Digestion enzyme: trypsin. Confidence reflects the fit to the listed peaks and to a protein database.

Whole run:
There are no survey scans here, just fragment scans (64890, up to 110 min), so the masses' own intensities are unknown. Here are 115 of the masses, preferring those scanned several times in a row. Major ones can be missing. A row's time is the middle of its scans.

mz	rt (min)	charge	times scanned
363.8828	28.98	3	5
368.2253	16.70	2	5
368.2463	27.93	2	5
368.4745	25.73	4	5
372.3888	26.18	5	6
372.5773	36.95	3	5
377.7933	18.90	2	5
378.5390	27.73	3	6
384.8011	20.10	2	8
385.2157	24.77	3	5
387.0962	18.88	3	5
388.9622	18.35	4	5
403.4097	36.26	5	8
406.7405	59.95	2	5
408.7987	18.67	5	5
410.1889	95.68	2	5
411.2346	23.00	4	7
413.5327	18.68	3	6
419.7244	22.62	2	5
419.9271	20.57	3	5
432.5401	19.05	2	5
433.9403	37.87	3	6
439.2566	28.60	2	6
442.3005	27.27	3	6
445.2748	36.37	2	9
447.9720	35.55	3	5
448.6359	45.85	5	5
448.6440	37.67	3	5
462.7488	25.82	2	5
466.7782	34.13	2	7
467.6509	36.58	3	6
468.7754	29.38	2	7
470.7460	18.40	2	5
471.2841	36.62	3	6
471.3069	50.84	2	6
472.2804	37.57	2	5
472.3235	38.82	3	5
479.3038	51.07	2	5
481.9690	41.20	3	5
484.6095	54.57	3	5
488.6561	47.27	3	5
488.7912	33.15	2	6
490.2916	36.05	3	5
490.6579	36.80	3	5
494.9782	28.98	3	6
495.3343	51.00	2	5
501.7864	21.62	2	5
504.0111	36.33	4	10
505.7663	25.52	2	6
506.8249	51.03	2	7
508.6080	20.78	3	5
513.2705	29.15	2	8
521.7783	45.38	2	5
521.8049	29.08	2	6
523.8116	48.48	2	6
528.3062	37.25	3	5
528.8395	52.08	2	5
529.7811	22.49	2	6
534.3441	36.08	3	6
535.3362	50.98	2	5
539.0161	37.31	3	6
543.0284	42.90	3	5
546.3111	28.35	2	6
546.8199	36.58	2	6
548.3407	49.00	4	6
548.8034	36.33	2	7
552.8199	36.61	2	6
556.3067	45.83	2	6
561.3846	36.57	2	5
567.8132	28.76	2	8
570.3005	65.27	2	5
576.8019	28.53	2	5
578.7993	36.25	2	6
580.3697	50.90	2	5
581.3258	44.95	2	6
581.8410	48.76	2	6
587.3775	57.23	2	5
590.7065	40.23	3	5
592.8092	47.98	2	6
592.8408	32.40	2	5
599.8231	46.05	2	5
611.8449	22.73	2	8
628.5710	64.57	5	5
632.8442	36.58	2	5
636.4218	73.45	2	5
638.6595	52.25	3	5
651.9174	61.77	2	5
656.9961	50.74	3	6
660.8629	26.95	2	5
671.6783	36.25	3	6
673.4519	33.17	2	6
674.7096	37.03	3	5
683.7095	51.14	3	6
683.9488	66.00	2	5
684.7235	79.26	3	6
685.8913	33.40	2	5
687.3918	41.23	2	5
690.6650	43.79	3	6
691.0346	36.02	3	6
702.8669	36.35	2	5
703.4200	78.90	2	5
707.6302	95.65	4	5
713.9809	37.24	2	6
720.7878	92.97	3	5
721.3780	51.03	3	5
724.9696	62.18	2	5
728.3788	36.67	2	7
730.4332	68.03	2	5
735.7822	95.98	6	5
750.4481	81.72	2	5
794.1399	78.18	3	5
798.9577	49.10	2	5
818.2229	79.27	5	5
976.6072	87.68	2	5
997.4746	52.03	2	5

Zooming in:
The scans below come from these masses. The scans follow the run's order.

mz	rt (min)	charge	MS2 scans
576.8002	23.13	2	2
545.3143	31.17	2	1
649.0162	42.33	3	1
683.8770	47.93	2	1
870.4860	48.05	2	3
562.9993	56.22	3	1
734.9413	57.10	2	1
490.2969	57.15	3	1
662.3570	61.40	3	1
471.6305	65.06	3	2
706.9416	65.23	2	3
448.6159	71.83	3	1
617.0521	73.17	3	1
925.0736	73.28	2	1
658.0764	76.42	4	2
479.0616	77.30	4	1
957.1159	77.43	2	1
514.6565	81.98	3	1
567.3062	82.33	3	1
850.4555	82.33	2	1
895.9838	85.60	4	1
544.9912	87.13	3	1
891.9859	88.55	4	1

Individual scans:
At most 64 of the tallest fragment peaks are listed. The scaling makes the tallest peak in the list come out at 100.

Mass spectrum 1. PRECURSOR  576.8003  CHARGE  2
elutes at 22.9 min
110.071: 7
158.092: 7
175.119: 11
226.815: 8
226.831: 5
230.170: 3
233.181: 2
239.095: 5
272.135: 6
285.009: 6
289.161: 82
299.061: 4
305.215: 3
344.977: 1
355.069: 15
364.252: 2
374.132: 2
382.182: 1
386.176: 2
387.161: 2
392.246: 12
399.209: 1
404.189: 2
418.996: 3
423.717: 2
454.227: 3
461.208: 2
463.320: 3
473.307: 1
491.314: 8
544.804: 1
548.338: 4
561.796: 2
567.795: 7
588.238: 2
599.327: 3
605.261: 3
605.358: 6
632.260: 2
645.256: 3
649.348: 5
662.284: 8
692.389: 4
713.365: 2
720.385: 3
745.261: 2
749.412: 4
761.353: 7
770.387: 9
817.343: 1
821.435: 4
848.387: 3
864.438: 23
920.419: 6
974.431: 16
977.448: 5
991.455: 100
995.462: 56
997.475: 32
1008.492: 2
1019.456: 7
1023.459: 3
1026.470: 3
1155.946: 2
Top hit: [TMTpro]-SVGGSGDGGR
Confidence in the match: 99%
Alternatives: -
Peak assignments: {"y1-NH3": 158.09, "y1": 175.12, "y3-NH3": 272.14, "y3": 289.16, "cleaved tag": 305.22, "a1": 364.25, "y4-H2O": 386.18, "y4-NH3": 387.16, "b1": 392.25, "y4": 404.19, "y5": 461.21, "a2": 463.32, "b2-H2O": 473.31, "b2": 491.31, "b3": 548.34, "prec-H2O²⁺": 567.80, "y7-NH3": 588.24, "y7": 605.26, "b4": 605.36, "y8-NH3": 645.26, "y8": 662.28, "b5": 692.39, "b6": 749.41, "y9": 761.35, "b7": 864.44}

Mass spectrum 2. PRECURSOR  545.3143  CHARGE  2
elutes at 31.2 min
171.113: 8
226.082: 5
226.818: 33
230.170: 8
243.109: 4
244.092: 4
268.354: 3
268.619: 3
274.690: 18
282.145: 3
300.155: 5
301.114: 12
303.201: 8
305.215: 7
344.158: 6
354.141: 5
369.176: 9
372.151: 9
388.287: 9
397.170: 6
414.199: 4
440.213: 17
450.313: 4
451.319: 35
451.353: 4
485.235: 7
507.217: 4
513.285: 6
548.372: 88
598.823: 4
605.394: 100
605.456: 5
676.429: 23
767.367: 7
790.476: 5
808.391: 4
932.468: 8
Top hit: LGENAGPK[TMTpro]
Confidence in the match: 99%
Alternatives: -
Peak assignments: {"b2": 171.11, "EN-H2O internal": 226.08, "NAG internal": 243.11, "EN internal": 244.09, "b3-H2O": 282.15, "b3": 300.16, "GEN internal": 301.11, "cleaved tag": 305.22, "GENA internal": 372.15, "b4-NH3": 397.17, "b4": 414.20, "y1": 451.32, "b5": 485.24, "y2": 548.37, "y3": 605.39, "y4": 676.43, "y5": 790.48}

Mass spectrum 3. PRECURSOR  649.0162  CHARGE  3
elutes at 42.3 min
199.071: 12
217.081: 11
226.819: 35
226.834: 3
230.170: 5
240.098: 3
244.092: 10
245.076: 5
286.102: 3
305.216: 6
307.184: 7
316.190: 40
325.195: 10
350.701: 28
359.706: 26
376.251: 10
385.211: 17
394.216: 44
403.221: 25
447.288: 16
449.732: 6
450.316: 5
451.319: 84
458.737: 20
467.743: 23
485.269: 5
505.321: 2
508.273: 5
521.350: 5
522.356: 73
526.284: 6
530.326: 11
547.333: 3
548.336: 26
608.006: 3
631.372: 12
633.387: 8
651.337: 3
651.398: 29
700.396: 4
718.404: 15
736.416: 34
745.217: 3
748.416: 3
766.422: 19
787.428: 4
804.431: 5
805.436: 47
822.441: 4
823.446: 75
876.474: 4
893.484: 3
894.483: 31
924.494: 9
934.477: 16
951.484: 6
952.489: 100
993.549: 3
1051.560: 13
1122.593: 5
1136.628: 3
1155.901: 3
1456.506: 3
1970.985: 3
Top hit: [TMTpro]-AATTSSEVAGDEAK[TMTpro]
Confidence in the match: 99%
Alternatives: -
Peak assignments: {"SE-H2O internal": 199.07, "SE internal": 217.08, "AGD internal": 244.09, "DE internal": 245.08, "cleaved tag": 305.22, "b1": 376.25, "y5-H2O²⁺": 403.22, "b2": 447.29, "y1": 451.32, "y2": 522.36, "b3-H2O": 530.33, "b3": 548.34, "b4-H2O": 631.37, "y3-H2O": 633.39, "y3": 651.40, "b5-H2O": 718.40, "b5": 736.42, "y4-H2O": 748.42, "y4": 766.42, "b6-H2O": 805.44, "b6": 823.45, "y6-H2O": 876.47, "y6": 894.48, "a7": 924.49, "b7-H2O": 934.48, "b7": 952.49, "y7": 993.55, "b8": 1051.56, "b9": 1122.59}

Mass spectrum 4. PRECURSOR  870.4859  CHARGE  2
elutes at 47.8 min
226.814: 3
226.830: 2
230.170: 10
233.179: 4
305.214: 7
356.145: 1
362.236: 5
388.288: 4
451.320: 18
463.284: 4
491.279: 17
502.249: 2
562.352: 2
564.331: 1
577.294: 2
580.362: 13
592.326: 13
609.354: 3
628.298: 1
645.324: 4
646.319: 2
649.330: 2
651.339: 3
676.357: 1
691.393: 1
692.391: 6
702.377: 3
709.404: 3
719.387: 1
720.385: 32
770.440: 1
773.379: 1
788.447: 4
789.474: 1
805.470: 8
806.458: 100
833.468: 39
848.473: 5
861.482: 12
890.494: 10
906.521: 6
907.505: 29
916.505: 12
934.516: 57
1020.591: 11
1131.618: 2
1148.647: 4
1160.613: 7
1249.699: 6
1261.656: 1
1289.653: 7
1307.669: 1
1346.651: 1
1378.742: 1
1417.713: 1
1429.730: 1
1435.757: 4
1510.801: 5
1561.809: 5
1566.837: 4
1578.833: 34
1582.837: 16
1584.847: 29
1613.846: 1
Top hit: [TMTpro]-GETQLTPEEK[TMTpro]
Confidence in the match: 99%
Alternatives: -
Peak assignments: {"cleaved tag": 305.21, "PEE internal": 356.15, "b1": 362.24, "y1": 451.32, "a2": 463.28, "b2": 491.28, "y2-H2O": 562.35, "a3": 564.33, "y2": 580.36, "b3": 592.33, "y3-H2O": 691.39, "a4": 692.39, "b4-H2O": 702.38, "y3": 709.40, "b4": 720.39, "y4-H2O": 788.45, "a5": 805.47, "y4": 806.46, "b5": 833.47, "prec-H2O²⁺": 861.48, "a6": 906.52, "y5": 907.51, "b6-H2O": 916.51, "b6": 934.52, "y6": 1020.59, "y7-NH3": 1131.62, "y7": 1148.65, "b8": 1160.61, "y8": 1249.70, "a9": 1261.66, "b9": 1289.65, "y9": 1378.74}

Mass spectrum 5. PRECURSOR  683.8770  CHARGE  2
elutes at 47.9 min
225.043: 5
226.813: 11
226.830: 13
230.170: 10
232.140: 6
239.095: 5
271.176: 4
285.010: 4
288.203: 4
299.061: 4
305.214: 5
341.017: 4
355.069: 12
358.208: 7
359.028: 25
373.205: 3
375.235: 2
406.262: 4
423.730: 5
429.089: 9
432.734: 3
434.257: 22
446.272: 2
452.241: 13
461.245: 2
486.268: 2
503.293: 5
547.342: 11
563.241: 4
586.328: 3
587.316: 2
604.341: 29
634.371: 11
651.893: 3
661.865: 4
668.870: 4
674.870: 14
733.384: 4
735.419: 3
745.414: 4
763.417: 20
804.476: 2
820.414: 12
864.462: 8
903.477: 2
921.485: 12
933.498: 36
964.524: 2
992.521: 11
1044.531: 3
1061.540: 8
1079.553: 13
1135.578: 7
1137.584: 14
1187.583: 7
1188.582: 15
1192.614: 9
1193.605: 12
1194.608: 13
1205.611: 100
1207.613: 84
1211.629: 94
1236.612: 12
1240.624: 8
Top hit: [TMTpro]-ELSETGASLR
Confidence in the match: 99%
Alternatives: -
Peak assignments: {"y2-NH3": 271.18, "y2": 288.20, "cleaved tag": 305.21, "y3-NH3": 358.21, "y3": 375.24, "a1": 406.26, "b1": 434.26, "y4": 446.27, "y5-NH3": 486.27, "y5": 503.29, "b2": 547.34, "y6-H2O": 586.33, "y6-NH3": 587.32, "y6": 604.34, "b3": 634.37, "prec-H2O²⁺": 674.87, "y7": 733.38, "a4": 735.42, "b4": 763.42, "y8": 820.41, "b5": 864.46, "b6-H2O": 903.48, "b6": 921.49, "y9": 933.50, "a7": 964.52, "b7": 992.52, "b8-H2O": 1061.54, "b8": 1079.55}

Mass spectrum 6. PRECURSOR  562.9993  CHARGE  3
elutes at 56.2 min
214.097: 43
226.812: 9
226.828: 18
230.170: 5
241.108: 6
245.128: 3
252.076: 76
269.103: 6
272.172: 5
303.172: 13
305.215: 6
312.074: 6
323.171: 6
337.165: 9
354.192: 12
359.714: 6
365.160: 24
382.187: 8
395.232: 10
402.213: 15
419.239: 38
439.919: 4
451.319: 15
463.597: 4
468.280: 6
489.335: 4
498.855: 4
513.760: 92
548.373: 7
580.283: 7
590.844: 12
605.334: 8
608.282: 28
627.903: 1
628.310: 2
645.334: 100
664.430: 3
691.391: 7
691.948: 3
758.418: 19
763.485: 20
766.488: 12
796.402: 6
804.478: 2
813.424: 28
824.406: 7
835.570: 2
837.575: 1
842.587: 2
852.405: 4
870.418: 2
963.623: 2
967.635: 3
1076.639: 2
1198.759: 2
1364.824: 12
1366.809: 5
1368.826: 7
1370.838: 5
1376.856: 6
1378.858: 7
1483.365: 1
Top hit: [TMTpro]-YHLAYANVK[TMTpro]
Confidence in the match: 90%
Alternatives: -
Peak assignments: {"b2²⁺": 303.17, "cleaved tag": 305.22, "b3²⁺": 359.71, "b4²⁺": 395.23, "y1": 451.32, "b1": 468.28, "b2": 605.33, "y3": 664.43}

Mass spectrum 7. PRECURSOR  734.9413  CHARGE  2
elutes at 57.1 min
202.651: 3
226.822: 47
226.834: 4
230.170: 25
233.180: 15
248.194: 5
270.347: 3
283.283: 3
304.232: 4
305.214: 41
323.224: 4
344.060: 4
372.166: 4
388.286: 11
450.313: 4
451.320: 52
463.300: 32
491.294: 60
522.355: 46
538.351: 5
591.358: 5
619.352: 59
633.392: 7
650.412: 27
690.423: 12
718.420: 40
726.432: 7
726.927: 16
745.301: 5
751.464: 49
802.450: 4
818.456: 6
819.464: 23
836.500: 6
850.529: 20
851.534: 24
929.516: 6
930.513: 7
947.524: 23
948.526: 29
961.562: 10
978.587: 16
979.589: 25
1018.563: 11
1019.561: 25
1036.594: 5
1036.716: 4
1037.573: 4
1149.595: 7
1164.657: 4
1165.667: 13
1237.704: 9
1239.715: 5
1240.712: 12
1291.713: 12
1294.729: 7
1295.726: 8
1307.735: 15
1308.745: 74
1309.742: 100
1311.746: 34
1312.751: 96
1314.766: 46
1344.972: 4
Top hit: [TMTpro]-WQVTQAK[TMTpro]
Confidence in the match: 99%
Alternatives: -
Peak assignments: {"cleaved tag": 305.21, "y1": 451.32, "a1": 463.30, "b1": 491.29, "y2": 522.36, "a2": 591.36, "b2": 619.35, "y3-NH3": 633.39, "y3": 650.41, "a3": 690.42, "b3": 718.42, "prec-NH3²⁺": 726.43, "y4": 751.46, "b4": 819.46, "y5": 850.53, "b5-H2O": 929.52, "b5": 947.52, "y6-NH3": 961.56, "y6": 978.59, "b6": 1018.56}

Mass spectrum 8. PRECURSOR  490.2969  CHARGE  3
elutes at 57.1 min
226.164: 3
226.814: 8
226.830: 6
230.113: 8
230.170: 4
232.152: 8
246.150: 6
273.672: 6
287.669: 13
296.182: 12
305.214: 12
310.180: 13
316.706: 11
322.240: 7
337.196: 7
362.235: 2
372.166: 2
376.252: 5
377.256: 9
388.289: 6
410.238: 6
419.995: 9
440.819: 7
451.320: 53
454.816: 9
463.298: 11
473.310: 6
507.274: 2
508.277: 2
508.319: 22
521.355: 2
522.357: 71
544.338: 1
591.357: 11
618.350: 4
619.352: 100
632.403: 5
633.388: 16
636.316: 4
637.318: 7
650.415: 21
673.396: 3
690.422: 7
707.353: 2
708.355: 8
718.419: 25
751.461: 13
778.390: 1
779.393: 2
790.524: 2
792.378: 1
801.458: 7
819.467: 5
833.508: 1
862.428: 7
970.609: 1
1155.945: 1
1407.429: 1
Same neutral mass as scan 7, in a different charge state and at about the same time. Recurring here: that scan's b2, b3, b4, y1, y2, y3 and y4.
Top hit: [TMTpro]-WQVTQAK[TMTpro]
Confidence in the match: 99%
Alternatives: -
Peak assignments: {"y1²⁺": 226.16, "TQ internal": 230.11, "cleaved tag": 305.21, "y1": 451.32, "a1": 463.30, "y2": 522.36, "a2": 591.36, "b2": 619.35, "y3-H2O": 632.40, "y3-NH3": 633.39, "y3": 650.42, "a3": 690.42, "b3": 718.42, "y4": 751.46, "b4-H2O": 801.46, "b4": 819.47, "y5-NH3": 833.51}

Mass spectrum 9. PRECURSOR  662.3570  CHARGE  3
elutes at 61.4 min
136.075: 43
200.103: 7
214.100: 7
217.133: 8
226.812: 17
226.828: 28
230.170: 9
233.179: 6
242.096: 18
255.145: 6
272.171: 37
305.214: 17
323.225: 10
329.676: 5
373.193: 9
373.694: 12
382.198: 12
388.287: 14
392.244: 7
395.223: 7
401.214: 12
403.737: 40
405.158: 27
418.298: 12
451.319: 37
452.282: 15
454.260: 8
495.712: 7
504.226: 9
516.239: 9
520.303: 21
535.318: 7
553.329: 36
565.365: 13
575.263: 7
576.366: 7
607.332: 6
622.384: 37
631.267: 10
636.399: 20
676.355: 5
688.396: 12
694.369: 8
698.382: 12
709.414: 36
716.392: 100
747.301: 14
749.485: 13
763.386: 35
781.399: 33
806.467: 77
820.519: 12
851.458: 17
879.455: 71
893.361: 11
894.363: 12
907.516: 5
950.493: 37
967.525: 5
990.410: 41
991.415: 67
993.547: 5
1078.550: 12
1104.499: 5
Top hit: [TMTpro]-FTYYAQTPSGNK[TMTpro]
Confidence in the match: 99%
Alternatives: -
Peak assignments: {"imm Y": 136.08, "AQ internal": 200.10, "cleaved tag": 305.21, "y5-NH3²⁺": 395.22, "y5²⁺": 403.74, "y1": 451.32, "b1": 452.28, "y6²⁺": 454.26, "b2-H2O": 535.32, "b2": 553.33, "y2": 565.37, "y3": 622.38, "a3": 688.40, "b3-H2O": 698.38, "y4": 709.41, "b3": 716.39, "y5": 806.47, "a4": 851.46, "b4": 879.46, "y6": 907.52, "b5": 950.49, "b6": 1078.55}
Likely also present: [TMTpro]-SQSSSVIPFDDDEPR, charge 3, m/z 661.66; its peaks: y2 272.17, y3 401.21, y4 516.24, b2 520.30, b3 607.33, y5 631.27, b4 694.37, b5 781.40, y7 893.36, y8 990.41, b7 993.55

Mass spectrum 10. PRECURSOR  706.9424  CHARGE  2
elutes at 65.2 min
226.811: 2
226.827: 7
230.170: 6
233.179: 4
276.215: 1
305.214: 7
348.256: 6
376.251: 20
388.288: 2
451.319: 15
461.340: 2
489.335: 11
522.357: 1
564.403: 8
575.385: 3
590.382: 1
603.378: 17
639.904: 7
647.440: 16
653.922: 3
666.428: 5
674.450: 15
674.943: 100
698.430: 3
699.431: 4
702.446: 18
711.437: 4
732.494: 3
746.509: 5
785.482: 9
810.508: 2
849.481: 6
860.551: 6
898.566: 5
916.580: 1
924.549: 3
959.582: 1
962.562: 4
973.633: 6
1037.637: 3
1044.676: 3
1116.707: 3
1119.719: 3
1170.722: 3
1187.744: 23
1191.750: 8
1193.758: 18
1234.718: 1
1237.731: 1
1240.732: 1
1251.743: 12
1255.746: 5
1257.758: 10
Top hit: [TMTpro]-ALNVM[Oxidation]LK[TMTpro]
Confidence in the match: 99%
Alternatives: -
Peak assignments: {"cleaved tag": 305.21, "a1": 348.26, "b1": 376.25, "y1": 451.32, "a2": 461.34, "b2": 489.34, "y2": 564.40, "a3": 575.39, "b3": 603.38, "y3-CH4SO": 647.44, "a4": 674.45, "prec-CH4SO²⁺": 674.94, "prec-NH3²⁺": 698.43, "b4": 702.45, "y3": 711.44, "y4-CH4SO": 746.51, "b5-CH4SO": 785.48, "y4": 810.51, "b5": 849.48, "y5-CH4SO": 860.55, "b6-CH4SO": 898.57, "y5": 924.55, "b6": 962.56, "y6-CH4SO": 973.63, "y6": 1037.64}

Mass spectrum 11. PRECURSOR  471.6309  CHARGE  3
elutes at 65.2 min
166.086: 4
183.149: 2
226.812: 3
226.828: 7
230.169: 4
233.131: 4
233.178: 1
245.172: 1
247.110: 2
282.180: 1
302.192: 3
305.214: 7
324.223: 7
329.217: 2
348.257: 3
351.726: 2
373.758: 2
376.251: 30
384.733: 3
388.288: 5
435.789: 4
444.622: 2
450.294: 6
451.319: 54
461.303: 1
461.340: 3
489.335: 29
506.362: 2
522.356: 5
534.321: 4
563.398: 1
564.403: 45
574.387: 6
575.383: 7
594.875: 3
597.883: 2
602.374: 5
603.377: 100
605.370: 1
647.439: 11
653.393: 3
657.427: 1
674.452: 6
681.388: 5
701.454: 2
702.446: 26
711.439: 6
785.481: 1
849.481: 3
Same neutral mass as scan 10, at another charge and at about the same time. Shared peaks include scan 10's b1, b2, b3, b4, b5, y1, y2 and y3.
Top hit: [TMTpro]-ALNVM[Oxidation]LK[TMTpro]
Confidence in the match: 99%
Alternatives: -
Peak assignments: {"VM[Oxidation] internal": 247.11, "cleaved tag": 305.21, "a1": 348.26, "b1": 376.25, "y1": 451.32, "a2": 461.34, "b2": 489.34, "y2": 564.40, "a3": 575.38, "b3": 603.38, "y3-CH4SO": 647.44, "a4": 674.45, "b4": 702.45, "y3": 711.44, "b5-CH4SO": 785.48, "b5": 849.48}

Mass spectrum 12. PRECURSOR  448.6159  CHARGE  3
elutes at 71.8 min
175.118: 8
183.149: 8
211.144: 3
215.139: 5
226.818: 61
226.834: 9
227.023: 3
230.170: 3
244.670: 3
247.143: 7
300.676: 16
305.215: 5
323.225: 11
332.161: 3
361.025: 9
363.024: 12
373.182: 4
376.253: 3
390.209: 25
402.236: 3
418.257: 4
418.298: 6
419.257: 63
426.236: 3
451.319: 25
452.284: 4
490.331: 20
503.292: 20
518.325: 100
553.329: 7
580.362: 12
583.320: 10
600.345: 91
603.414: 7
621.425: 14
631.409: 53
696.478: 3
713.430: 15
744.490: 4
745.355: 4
Top hit: [TMTpro]-NVLLPLTNR
Confidence in the match: 99%
Alternatives: -
Peak assignments: {"y1": 175.12, "LP-CO internal": 183.15, "LP internal": 211.14, "LT internal": 215.14, "y5²⁺": 300.68, "cleaved tag": 305.22, "y3-NH3": 373.18, "y3": 390.21, "b1": 419.26, "PLTN internal": 426.24, "a2": 490.33, "y4": 503.29, "b2": 518.33, "y5-NH3": 583.32, "y5": 600.35, "a3": 603.41, "b3": 631.41, "y6": 713.43, "b4": 744.49}

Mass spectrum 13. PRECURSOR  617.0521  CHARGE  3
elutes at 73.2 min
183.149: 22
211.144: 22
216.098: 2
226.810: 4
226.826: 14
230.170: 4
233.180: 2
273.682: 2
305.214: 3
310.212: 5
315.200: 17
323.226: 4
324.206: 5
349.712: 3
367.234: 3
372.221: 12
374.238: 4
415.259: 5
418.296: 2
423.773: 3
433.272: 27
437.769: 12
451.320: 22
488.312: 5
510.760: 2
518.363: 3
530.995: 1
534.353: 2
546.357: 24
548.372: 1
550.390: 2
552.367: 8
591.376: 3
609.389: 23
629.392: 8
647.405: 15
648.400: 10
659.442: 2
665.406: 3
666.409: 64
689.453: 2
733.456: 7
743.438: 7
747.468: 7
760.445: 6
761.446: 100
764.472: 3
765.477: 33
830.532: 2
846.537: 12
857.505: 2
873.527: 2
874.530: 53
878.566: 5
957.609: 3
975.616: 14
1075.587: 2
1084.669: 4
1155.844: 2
Top hit: [TMTpro]-QITNIPIVGGTK[TMTpro]
Confidence in the match: 99%
Alternatives: -
Peak assignments: {"IP-CO internal": 183.15, "IP internal": 211.14, "TN internal": 216.10, "cleaved tag": 305.21, "PIV internal": 310.21, "PIVG internal": 367.23, "y5-H2O²⁺": 374.24, "b1": 433.27, "y1": 451.32, "y7²⁺": 488.31, "a2": 518.36, "y2-H2O": 534.35, "b2": 546.36, "y2": 552.37, "y3-H2O": 591.38, "y3": 609.39, "b3-H2O": 629.39, "b3": 647.41, "y4-H2O": 648.40, "y4": 666.41, "a4": 733.46, "b4-H2O": 743.44, "y5-H2O": 747.47, "b4": 761.45, "y5": 765.48, "a5": 846.54, "b5-NH3": 857.51, "b5": 874.53, "y6": 878.57, "y7-H2O": 957.61, "y7": 975.62, "b7": 1084.67}

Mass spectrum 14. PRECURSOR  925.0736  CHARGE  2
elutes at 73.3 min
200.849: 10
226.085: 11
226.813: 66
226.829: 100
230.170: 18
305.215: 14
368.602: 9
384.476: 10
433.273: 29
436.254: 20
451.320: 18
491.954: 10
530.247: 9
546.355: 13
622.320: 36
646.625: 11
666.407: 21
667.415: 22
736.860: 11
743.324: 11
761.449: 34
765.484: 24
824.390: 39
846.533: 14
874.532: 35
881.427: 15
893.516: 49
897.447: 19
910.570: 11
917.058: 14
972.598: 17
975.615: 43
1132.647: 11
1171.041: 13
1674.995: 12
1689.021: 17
The same neutral mass as scan 13, at another charge and at about the same time. Shared peaks include that scan's b1, b2, b4, b5, y1, y4, y5 and y7.
Top hit: [TMTpro]-QITNIPIVGGTK[TMTpro]
Confidence in the match: 99%
Alternatives: -
Peak assignments: {"cleaved tag": 305.22, "b1": 433.27, "y1": 451.32, "b2": 546.36, "y4": 666.41, "b4": 761.45, "y5": 765.48, "a5": 846.53, "b5": 874.53, "y7": 975.62}

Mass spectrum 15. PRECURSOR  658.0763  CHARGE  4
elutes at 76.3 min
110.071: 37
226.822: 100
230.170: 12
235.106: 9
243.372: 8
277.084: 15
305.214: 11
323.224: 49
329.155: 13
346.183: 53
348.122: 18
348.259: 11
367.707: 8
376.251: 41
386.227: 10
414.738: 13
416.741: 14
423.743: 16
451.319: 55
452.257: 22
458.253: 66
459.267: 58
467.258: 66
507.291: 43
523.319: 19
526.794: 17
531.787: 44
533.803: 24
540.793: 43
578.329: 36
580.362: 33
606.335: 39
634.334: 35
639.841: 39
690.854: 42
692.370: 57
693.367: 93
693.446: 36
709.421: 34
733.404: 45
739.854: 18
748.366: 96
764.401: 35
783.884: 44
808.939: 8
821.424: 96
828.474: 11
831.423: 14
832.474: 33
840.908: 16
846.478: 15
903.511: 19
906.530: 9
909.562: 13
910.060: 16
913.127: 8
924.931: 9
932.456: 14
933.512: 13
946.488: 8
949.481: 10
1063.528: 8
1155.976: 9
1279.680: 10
Top hit: [TMTpro]-AFVSHSFWNDANQGASFIGNR
Confidence in the match: 99%
Alternatives: -
Peak assignments: {"imm H": 110.07, "SF internal": 235.11, "cleaved tag": 305.21, "y3-NH3": 329.16, "y3": 346.18, "a1": 348.26, "b1": 376.25, "b5-H2O²⁺": 414.74, "b5²⁺": 423.74, "b6-H2O²⁺": 458.25, "y4": 459.27, "b6²⁺": 467.26, "b2": 523.32, "b7-H2O²⁺": 531.79, "b7²⁺": 540.79, "y5": 606.34, "b9²⁺": 690.85, "y6": 693.37, "b4": 709.42, "b10-NH3²⁺": 739.85, "b10²⁺": 748.37, "y7": 764.40, "b11²⁺": 783.88, "y8": 821.42, "b5-H2O": 828.47, "b12²⁺": 840.91, "b5": 846.48, "b14-NH3²⁺": 924.93, "y9-NH3": 932.46, "b6": 933.51, "y9": 949.48, "y10": 1063.53}

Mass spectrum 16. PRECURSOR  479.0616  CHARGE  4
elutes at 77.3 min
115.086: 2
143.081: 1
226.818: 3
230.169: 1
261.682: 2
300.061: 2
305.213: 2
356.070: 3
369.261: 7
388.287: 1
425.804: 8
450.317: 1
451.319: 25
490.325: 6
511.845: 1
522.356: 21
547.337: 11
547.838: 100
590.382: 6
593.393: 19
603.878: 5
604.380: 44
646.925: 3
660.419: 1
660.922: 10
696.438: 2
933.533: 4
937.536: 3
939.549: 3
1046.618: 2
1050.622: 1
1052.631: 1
Top hit: [TMTpro]-K[TMTpro]LEDLLAAK[TMTpro]
Confidence in the match: 99%
Alternatives: -
Peak assignments: {"AA-CO internal": 115.09, "AA internal": 143.08, "y2²⁺": 261.68, "cleaved tag": 305.21, "b1²⁺": 369.26, "b2²⁺": 425.80, "y1": 451.32, "b3²⁺": 490.33, "y2": 522.36, "b4²⁺": 547.84, "y3": 593.39, "b5²⁺": 604.38, "b6²⁺": 660.92, "b7²⁺": 696.44}

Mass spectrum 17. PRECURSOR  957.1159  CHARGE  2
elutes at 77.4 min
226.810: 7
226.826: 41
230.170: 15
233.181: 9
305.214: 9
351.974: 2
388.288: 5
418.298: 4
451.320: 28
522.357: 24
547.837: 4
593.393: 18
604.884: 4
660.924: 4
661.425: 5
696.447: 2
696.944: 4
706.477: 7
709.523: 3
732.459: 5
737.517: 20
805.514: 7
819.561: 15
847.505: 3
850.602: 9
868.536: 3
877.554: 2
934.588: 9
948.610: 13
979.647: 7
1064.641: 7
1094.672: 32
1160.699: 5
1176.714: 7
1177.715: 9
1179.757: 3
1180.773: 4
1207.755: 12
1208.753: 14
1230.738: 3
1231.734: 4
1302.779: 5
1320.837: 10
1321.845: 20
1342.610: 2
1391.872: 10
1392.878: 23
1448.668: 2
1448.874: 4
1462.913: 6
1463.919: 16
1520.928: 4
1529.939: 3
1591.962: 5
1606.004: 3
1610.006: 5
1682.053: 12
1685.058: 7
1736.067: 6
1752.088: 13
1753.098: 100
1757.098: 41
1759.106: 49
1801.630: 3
The same neutral mass as scan 16, at another charge and at about the same time. Shared peaks include scan 16's b4²⁺, b6²⁺, b7²⁺, y1, y2 and y3.
Top hit: [TMTpro]-K[TMTpro]LEDLLAAK[TMTpro]
Confidence in the match: 99%
Alternatives: -
Peak assignments: {"cleaved tag": 305.21, "y1": 451.32, "y2": 522.36, "b4²⁺": 547.84, "y3": 593.39, "b6²⁺": 660.92, "b6²⁺ isotope": 661.43, "b7²⁺": 696.45, "y4": 706.48, "a1": 709.52, "b1": 737.52, "y5": 819.56, "b2": 850.60, "y6": 934.59, "prec-NH3²⁺": 948.61, "b3": 979.65, "b4": 1094.67, "y8": 1176.71, "y8 isotope": 1177.72, "a5": 1179.76, "b5": 1207.76, "b5 isotope": 1208.75, "b6": 1320.84, "b7": 1391.87, "b8": 1462.91}

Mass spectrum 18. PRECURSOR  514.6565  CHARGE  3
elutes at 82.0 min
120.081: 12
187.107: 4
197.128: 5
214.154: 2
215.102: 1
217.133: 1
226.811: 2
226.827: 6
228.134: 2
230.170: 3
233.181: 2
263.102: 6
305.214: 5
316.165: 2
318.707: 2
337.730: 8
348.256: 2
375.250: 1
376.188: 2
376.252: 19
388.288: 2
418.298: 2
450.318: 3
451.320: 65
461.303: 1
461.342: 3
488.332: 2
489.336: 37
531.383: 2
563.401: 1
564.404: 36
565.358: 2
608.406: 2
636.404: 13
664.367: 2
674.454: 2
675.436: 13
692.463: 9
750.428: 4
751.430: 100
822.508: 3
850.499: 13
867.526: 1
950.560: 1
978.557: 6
Top hit: [TMTpro]-ALFDVQIK[TMTpro]
Confidence in the match: 99%
Alternatives: -
Peak assignments: {"imm F": 120.08, "DV-CO internal": 187.11, "DV internal": 215.10, "VQ internal": 228.13, "FD internal": 263.10, "cleaved tag": 305.21, "a1": 348.26, "LFD internal": 376.19, "b1": 376.25, "y1": 451.32, "a2": 461.34, "b2": 489.34, "y2": 564.40, "a3": 608.41, "b3": 636.40, "y3-H2O": 674.45, "y3-NH3": 675.44, "y3": 692.46, "b4": 751.43, "a5": 822.51, "b5": 850.50, "a6": 950.56, "b6": 978.56}

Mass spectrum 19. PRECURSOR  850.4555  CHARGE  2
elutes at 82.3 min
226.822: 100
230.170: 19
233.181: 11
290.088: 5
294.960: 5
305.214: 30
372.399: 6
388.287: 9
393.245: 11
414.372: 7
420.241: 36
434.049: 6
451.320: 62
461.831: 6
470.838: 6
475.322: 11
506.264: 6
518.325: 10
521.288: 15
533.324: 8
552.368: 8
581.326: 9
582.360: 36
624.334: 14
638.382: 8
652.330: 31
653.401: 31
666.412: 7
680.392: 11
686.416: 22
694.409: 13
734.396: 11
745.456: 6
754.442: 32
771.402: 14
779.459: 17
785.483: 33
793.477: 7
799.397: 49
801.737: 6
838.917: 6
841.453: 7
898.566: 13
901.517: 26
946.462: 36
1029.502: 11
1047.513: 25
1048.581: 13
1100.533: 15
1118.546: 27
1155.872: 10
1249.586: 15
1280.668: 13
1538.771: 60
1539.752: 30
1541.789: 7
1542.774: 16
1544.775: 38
Top hit: [TMTpro]-DTMFFTAMK[TMTpro]
Confidence in the match: 99%
Alternatives: -
Peak assignments: {"cleaved tag": 305.21, "b1": 420.24, "y1": 451.32, "b2": 521.29, "y2": 582.36, "a3": 624.33, "b3": 652.33, "y3": 653.40, "y4": 754.44, "a4": 771.40, "b4": 799.40, "prec-H2O²⁺": 841.45, "y5": 901.52, "b5": 946.46, "b6-H2O": 1029.50, "b6": 1047.51, "y6": 1048.58, "b7-H2O": 1100.53, "b7": 1118.55, "b8": 1249.59, "y8": 1280.67}

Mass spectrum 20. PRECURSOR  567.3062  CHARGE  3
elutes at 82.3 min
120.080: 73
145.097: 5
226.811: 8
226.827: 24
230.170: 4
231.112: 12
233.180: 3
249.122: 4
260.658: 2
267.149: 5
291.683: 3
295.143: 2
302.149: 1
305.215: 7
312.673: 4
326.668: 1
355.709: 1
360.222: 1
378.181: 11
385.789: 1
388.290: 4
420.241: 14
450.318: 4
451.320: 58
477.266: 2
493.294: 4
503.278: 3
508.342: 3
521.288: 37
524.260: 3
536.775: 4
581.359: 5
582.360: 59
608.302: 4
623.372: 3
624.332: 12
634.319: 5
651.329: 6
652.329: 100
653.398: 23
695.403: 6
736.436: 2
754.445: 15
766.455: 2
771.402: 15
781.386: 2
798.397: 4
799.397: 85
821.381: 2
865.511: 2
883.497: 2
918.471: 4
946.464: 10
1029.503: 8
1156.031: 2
The same neutral mass as scan 19, at another charge and at about the same time. The peaks in common include scan 19's b2, b3, b4, b5, y1, y2, y3 and y4.
Top hit: [TMTpro]-DTMFFTAMK[TMTpro]
Confidence in the match: 99%
Alternatives: -
Peak assignments: {"imm F": 120.08, "FT-H2O internal": 231.11, "FT internal": 249.12, "FF-CO internal": 267.15, "y2²⁺": 291.68, "FF internal": 295.14, "cleaved tag": 305.22, "b1": 420.24, "y1": 451.32, "a2": 493.29, "b2-H2O": 503.28, "b2": 521.29, "y2": 582.36, "a3": 624.33, "b3-H2O": 634.32, "b3": 652.33, "y3": 653.40, "y4-H2O": 736.44, "y4": 754.45, "a4": 771.40, "b4-H2O": 781.39, "b4": 799.40, "y5-H2O": 883.50, "a5": 918.47, "b5": 946.46, "b6-H2O": 1029.50}

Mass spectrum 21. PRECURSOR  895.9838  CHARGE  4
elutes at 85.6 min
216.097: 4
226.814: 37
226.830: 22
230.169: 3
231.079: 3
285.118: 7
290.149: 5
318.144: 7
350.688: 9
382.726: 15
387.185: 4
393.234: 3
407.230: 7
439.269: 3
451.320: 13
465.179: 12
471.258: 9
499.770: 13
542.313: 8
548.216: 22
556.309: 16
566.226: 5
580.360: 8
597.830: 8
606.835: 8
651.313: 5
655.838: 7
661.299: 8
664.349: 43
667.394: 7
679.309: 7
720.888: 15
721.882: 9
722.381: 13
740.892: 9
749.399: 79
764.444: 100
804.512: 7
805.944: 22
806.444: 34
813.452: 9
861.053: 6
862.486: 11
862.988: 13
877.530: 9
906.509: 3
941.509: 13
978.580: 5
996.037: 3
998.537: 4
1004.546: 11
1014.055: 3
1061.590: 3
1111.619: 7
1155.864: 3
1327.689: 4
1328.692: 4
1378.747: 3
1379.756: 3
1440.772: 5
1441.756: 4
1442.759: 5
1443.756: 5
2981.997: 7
Top hit: [TMTpro]-GHSNIQGLTDLGLLSQSLPGYM[Oxidation]TLPSEK[TMTpro]
Confidence in the match: 99%
Alternatives: -
Peak assignments: {"SQ internal": 216.10, "PGY internal": 318.14, "b4²⁺": 350.69, "y4²⁺": 382.73, "GLTD internal": 387.19, "b5²⁺": 407.23, "y5²⁺": 439.27, "y1": 451.32, "PGYM[Oxidation] internal": 465.18, "b6²⁺": 471.26, "b7²⁺": 499.77, "b8²⁺": 556.31, "PGYM[Oxidation]T internal": 566.23, "y2": 580.36, "b9-H2O²⁺": 597.83, "b9²⁺": 606.84, "b10-NH3²⁺": 655.84, "b10²⁺": 664.35, "y3": 667.39, "PGYM[Oxidation]TL internal": 679.31, "b11²⁺": 720.89, "y10²⁺": 721.88, "y10²⁺ isotope": 722.38, "b12-NH3²⁺": 740.89, "b12²⁺": 749.40, "y4": 764.44, "b13²⁺": 805.94, "b13²⁺ isotope": 806.44, "b5": 813.45, "b14²⁺": 862.49, "b14²⁺ isotope": 862.99, "y5": 877.53, "b6": 941.51, "y6": 978.58, "b7": 998.54, "b17-H2O²⁺": 1004.55, "b8": 1111.62, "b10": 1327.69, "b10 isotope": 1328.69, "y10-CH4SO": 1378.75, "y10-CH4SO isotope": 1379.76, "b11": 1440.77, "y10": 1442.76, "y10 isotope": 1443.76}

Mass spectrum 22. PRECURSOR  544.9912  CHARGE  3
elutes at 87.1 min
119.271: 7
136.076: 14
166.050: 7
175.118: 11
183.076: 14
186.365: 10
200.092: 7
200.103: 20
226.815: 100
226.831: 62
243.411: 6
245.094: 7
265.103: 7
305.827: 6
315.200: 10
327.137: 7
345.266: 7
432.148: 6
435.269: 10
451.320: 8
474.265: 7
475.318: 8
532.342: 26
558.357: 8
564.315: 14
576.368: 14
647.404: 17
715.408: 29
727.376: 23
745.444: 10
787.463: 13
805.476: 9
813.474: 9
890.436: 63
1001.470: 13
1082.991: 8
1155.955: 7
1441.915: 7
Top hit: [TMTpro]-GLTAASLGALLEGR
Confidence in the match: 99%
Alternatives: -
Peak assignments: {"y1": 175.12, "y4": 474.27, "b2": 475.32, "b3-H2O": 558.36, "b3": 576.37, "b4": 647.40, "y7": 715.41, "b6-H2O": 787.46, "b6": 805.48}

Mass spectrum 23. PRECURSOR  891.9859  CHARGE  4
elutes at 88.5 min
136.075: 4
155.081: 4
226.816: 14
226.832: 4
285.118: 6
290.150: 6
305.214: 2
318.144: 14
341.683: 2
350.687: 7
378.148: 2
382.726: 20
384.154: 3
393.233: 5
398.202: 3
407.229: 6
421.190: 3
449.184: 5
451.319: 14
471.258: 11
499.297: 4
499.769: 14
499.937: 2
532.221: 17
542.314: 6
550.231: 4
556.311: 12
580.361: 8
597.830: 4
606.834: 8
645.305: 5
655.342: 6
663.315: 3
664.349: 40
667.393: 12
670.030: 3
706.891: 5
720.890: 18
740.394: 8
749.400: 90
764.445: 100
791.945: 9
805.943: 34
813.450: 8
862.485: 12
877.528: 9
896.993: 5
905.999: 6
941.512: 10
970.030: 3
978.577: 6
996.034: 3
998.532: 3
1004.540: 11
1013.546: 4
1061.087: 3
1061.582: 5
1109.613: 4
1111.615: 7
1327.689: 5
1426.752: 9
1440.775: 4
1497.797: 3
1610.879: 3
Against scan 21, this peptide measures about 15.99 Da lighter. The peaks in common include scan 21's b14²⁺, y1, y2, y3, y4, y4²⁺, y5 and y6. Shifted by that mass: scan 21's y10 to 1426.75.
Top hit: [TMTpro]-GHSNIQGLTDLGLLSQSLPGYMTLPSEK[TMTpro]
Confidence in the match: 99%
Alternatives: -
Peak assignments: {"imm Y": 136.08, "PG internal": 155.08, "cleaved tag": 305.21, "PGY internal": 318.14, "b4-H2O²⁺": 341.68, "b4²⁺": 350.69, "y4²⁺": 382.73, "b5²⁺": 407.23, "PGYM internal": 449.18, "y1": 451.32, "b6²⁺": 471.26, "b2": 499.30, "b7²⁺": 499.77, "PGYMT internal": 550.23, "b8²⁺": 556.31, "y2": 580.36, "b9-H2O²⁺": 597.83, "b9²⁺": 606.83, "b10-H2O²⁺": 655.34, "PGYMTL internal": 663.32, "b10²⁺": 664.35, "y3": 667.39, "b11²⁺": 720.89, "b12-H2O²⁺": 740.39, "b12²⁺": 749.40, "y4": 764.45, "b13²⁺": 805.94, "b5": 813.45, "b14²⁺": 862.49, "y5": 877.53, "b15-H2O²⁺": 896.99, "b15²⁺": 906.00, "b6": 941.51, "b16²⁺": 970.03, "y6": 978.58, "b7": 998.53, "b17-H2O²⁺": 1004.54, "b17²⁺": 1013.55, "b18-H2O²⁺": 1061.09, "b18-NH3²⁺": 1061.58, "y7": 1109.61, "b8": 1111.62, "b10": 1327.69, "y10": 1426.75, "b11": 1440.78, "b12": 1497.80, "b13": 1610.88}

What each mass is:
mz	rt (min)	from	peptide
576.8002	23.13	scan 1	[TMTpro]-SVGGSGDGGR
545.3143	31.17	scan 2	LGENAGPK[TMTpro]
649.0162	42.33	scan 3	[TMTpro]-AATTSSEVAGDEAK[TMTpro]
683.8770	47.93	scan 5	[TMTpro]-ELSETGASLR
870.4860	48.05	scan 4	[TMTpro]-GETQLTPEEK[TMTpro]
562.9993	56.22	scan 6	[TMTpro]-YHLAYANVK[TMTpro]
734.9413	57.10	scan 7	[TMTpro]-WQVTQAK[TMTpro]
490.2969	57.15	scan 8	[TMTpro]-WQVTQAK[TMTpro]
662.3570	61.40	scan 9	[TMTpro]-FTYYAQTPSGNK[TMTpro]
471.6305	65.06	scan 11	[TMTpro]-ALNVM[Oxidation]LK[TMTpro]
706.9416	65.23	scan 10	[TMTpro]-ALNVM[Oxidation]LK[TMTpro]
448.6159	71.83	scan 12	[TMTpro]-NVLLPLTNR
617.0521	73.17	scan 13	[TMTpro]-QITNIPIVGGTK[TMTpro]
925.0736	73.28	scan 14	[TMTpro]-QITNIPIVGGTK[TMTpro]
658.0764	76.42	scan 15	[TMTpro]-AFVSHSFWNDANQGASFIGNR
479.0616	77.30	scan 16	[TMTpro]-K[TMTpro]LEDLLAAK[TMTpro]
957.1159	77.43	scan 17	[TMTpro]-K[TMTpro]LEDLLAAK[TMTpro]
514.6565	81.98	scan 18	[TMTpro]-ALFDVQIK[TMTpro]
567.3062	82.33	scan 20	[TMTpro]-DTMFFTAMK[TMTpro]
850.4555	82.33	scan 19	[TMTpro]-DTMFFTAMK[TMTpro]
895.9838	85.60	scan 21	[TMTpro]-GHSNIQGLTDLGLLSQSLPGYM[Oxidation]TLPSEK[TMTpro]
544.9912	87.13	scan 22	[TMTpro]-GLTAASLGALLEGR
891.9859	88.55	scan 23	[TMTpro]-GHSNIQGLTDLGLLSQSLPGYMTLPSEK[TMTpro]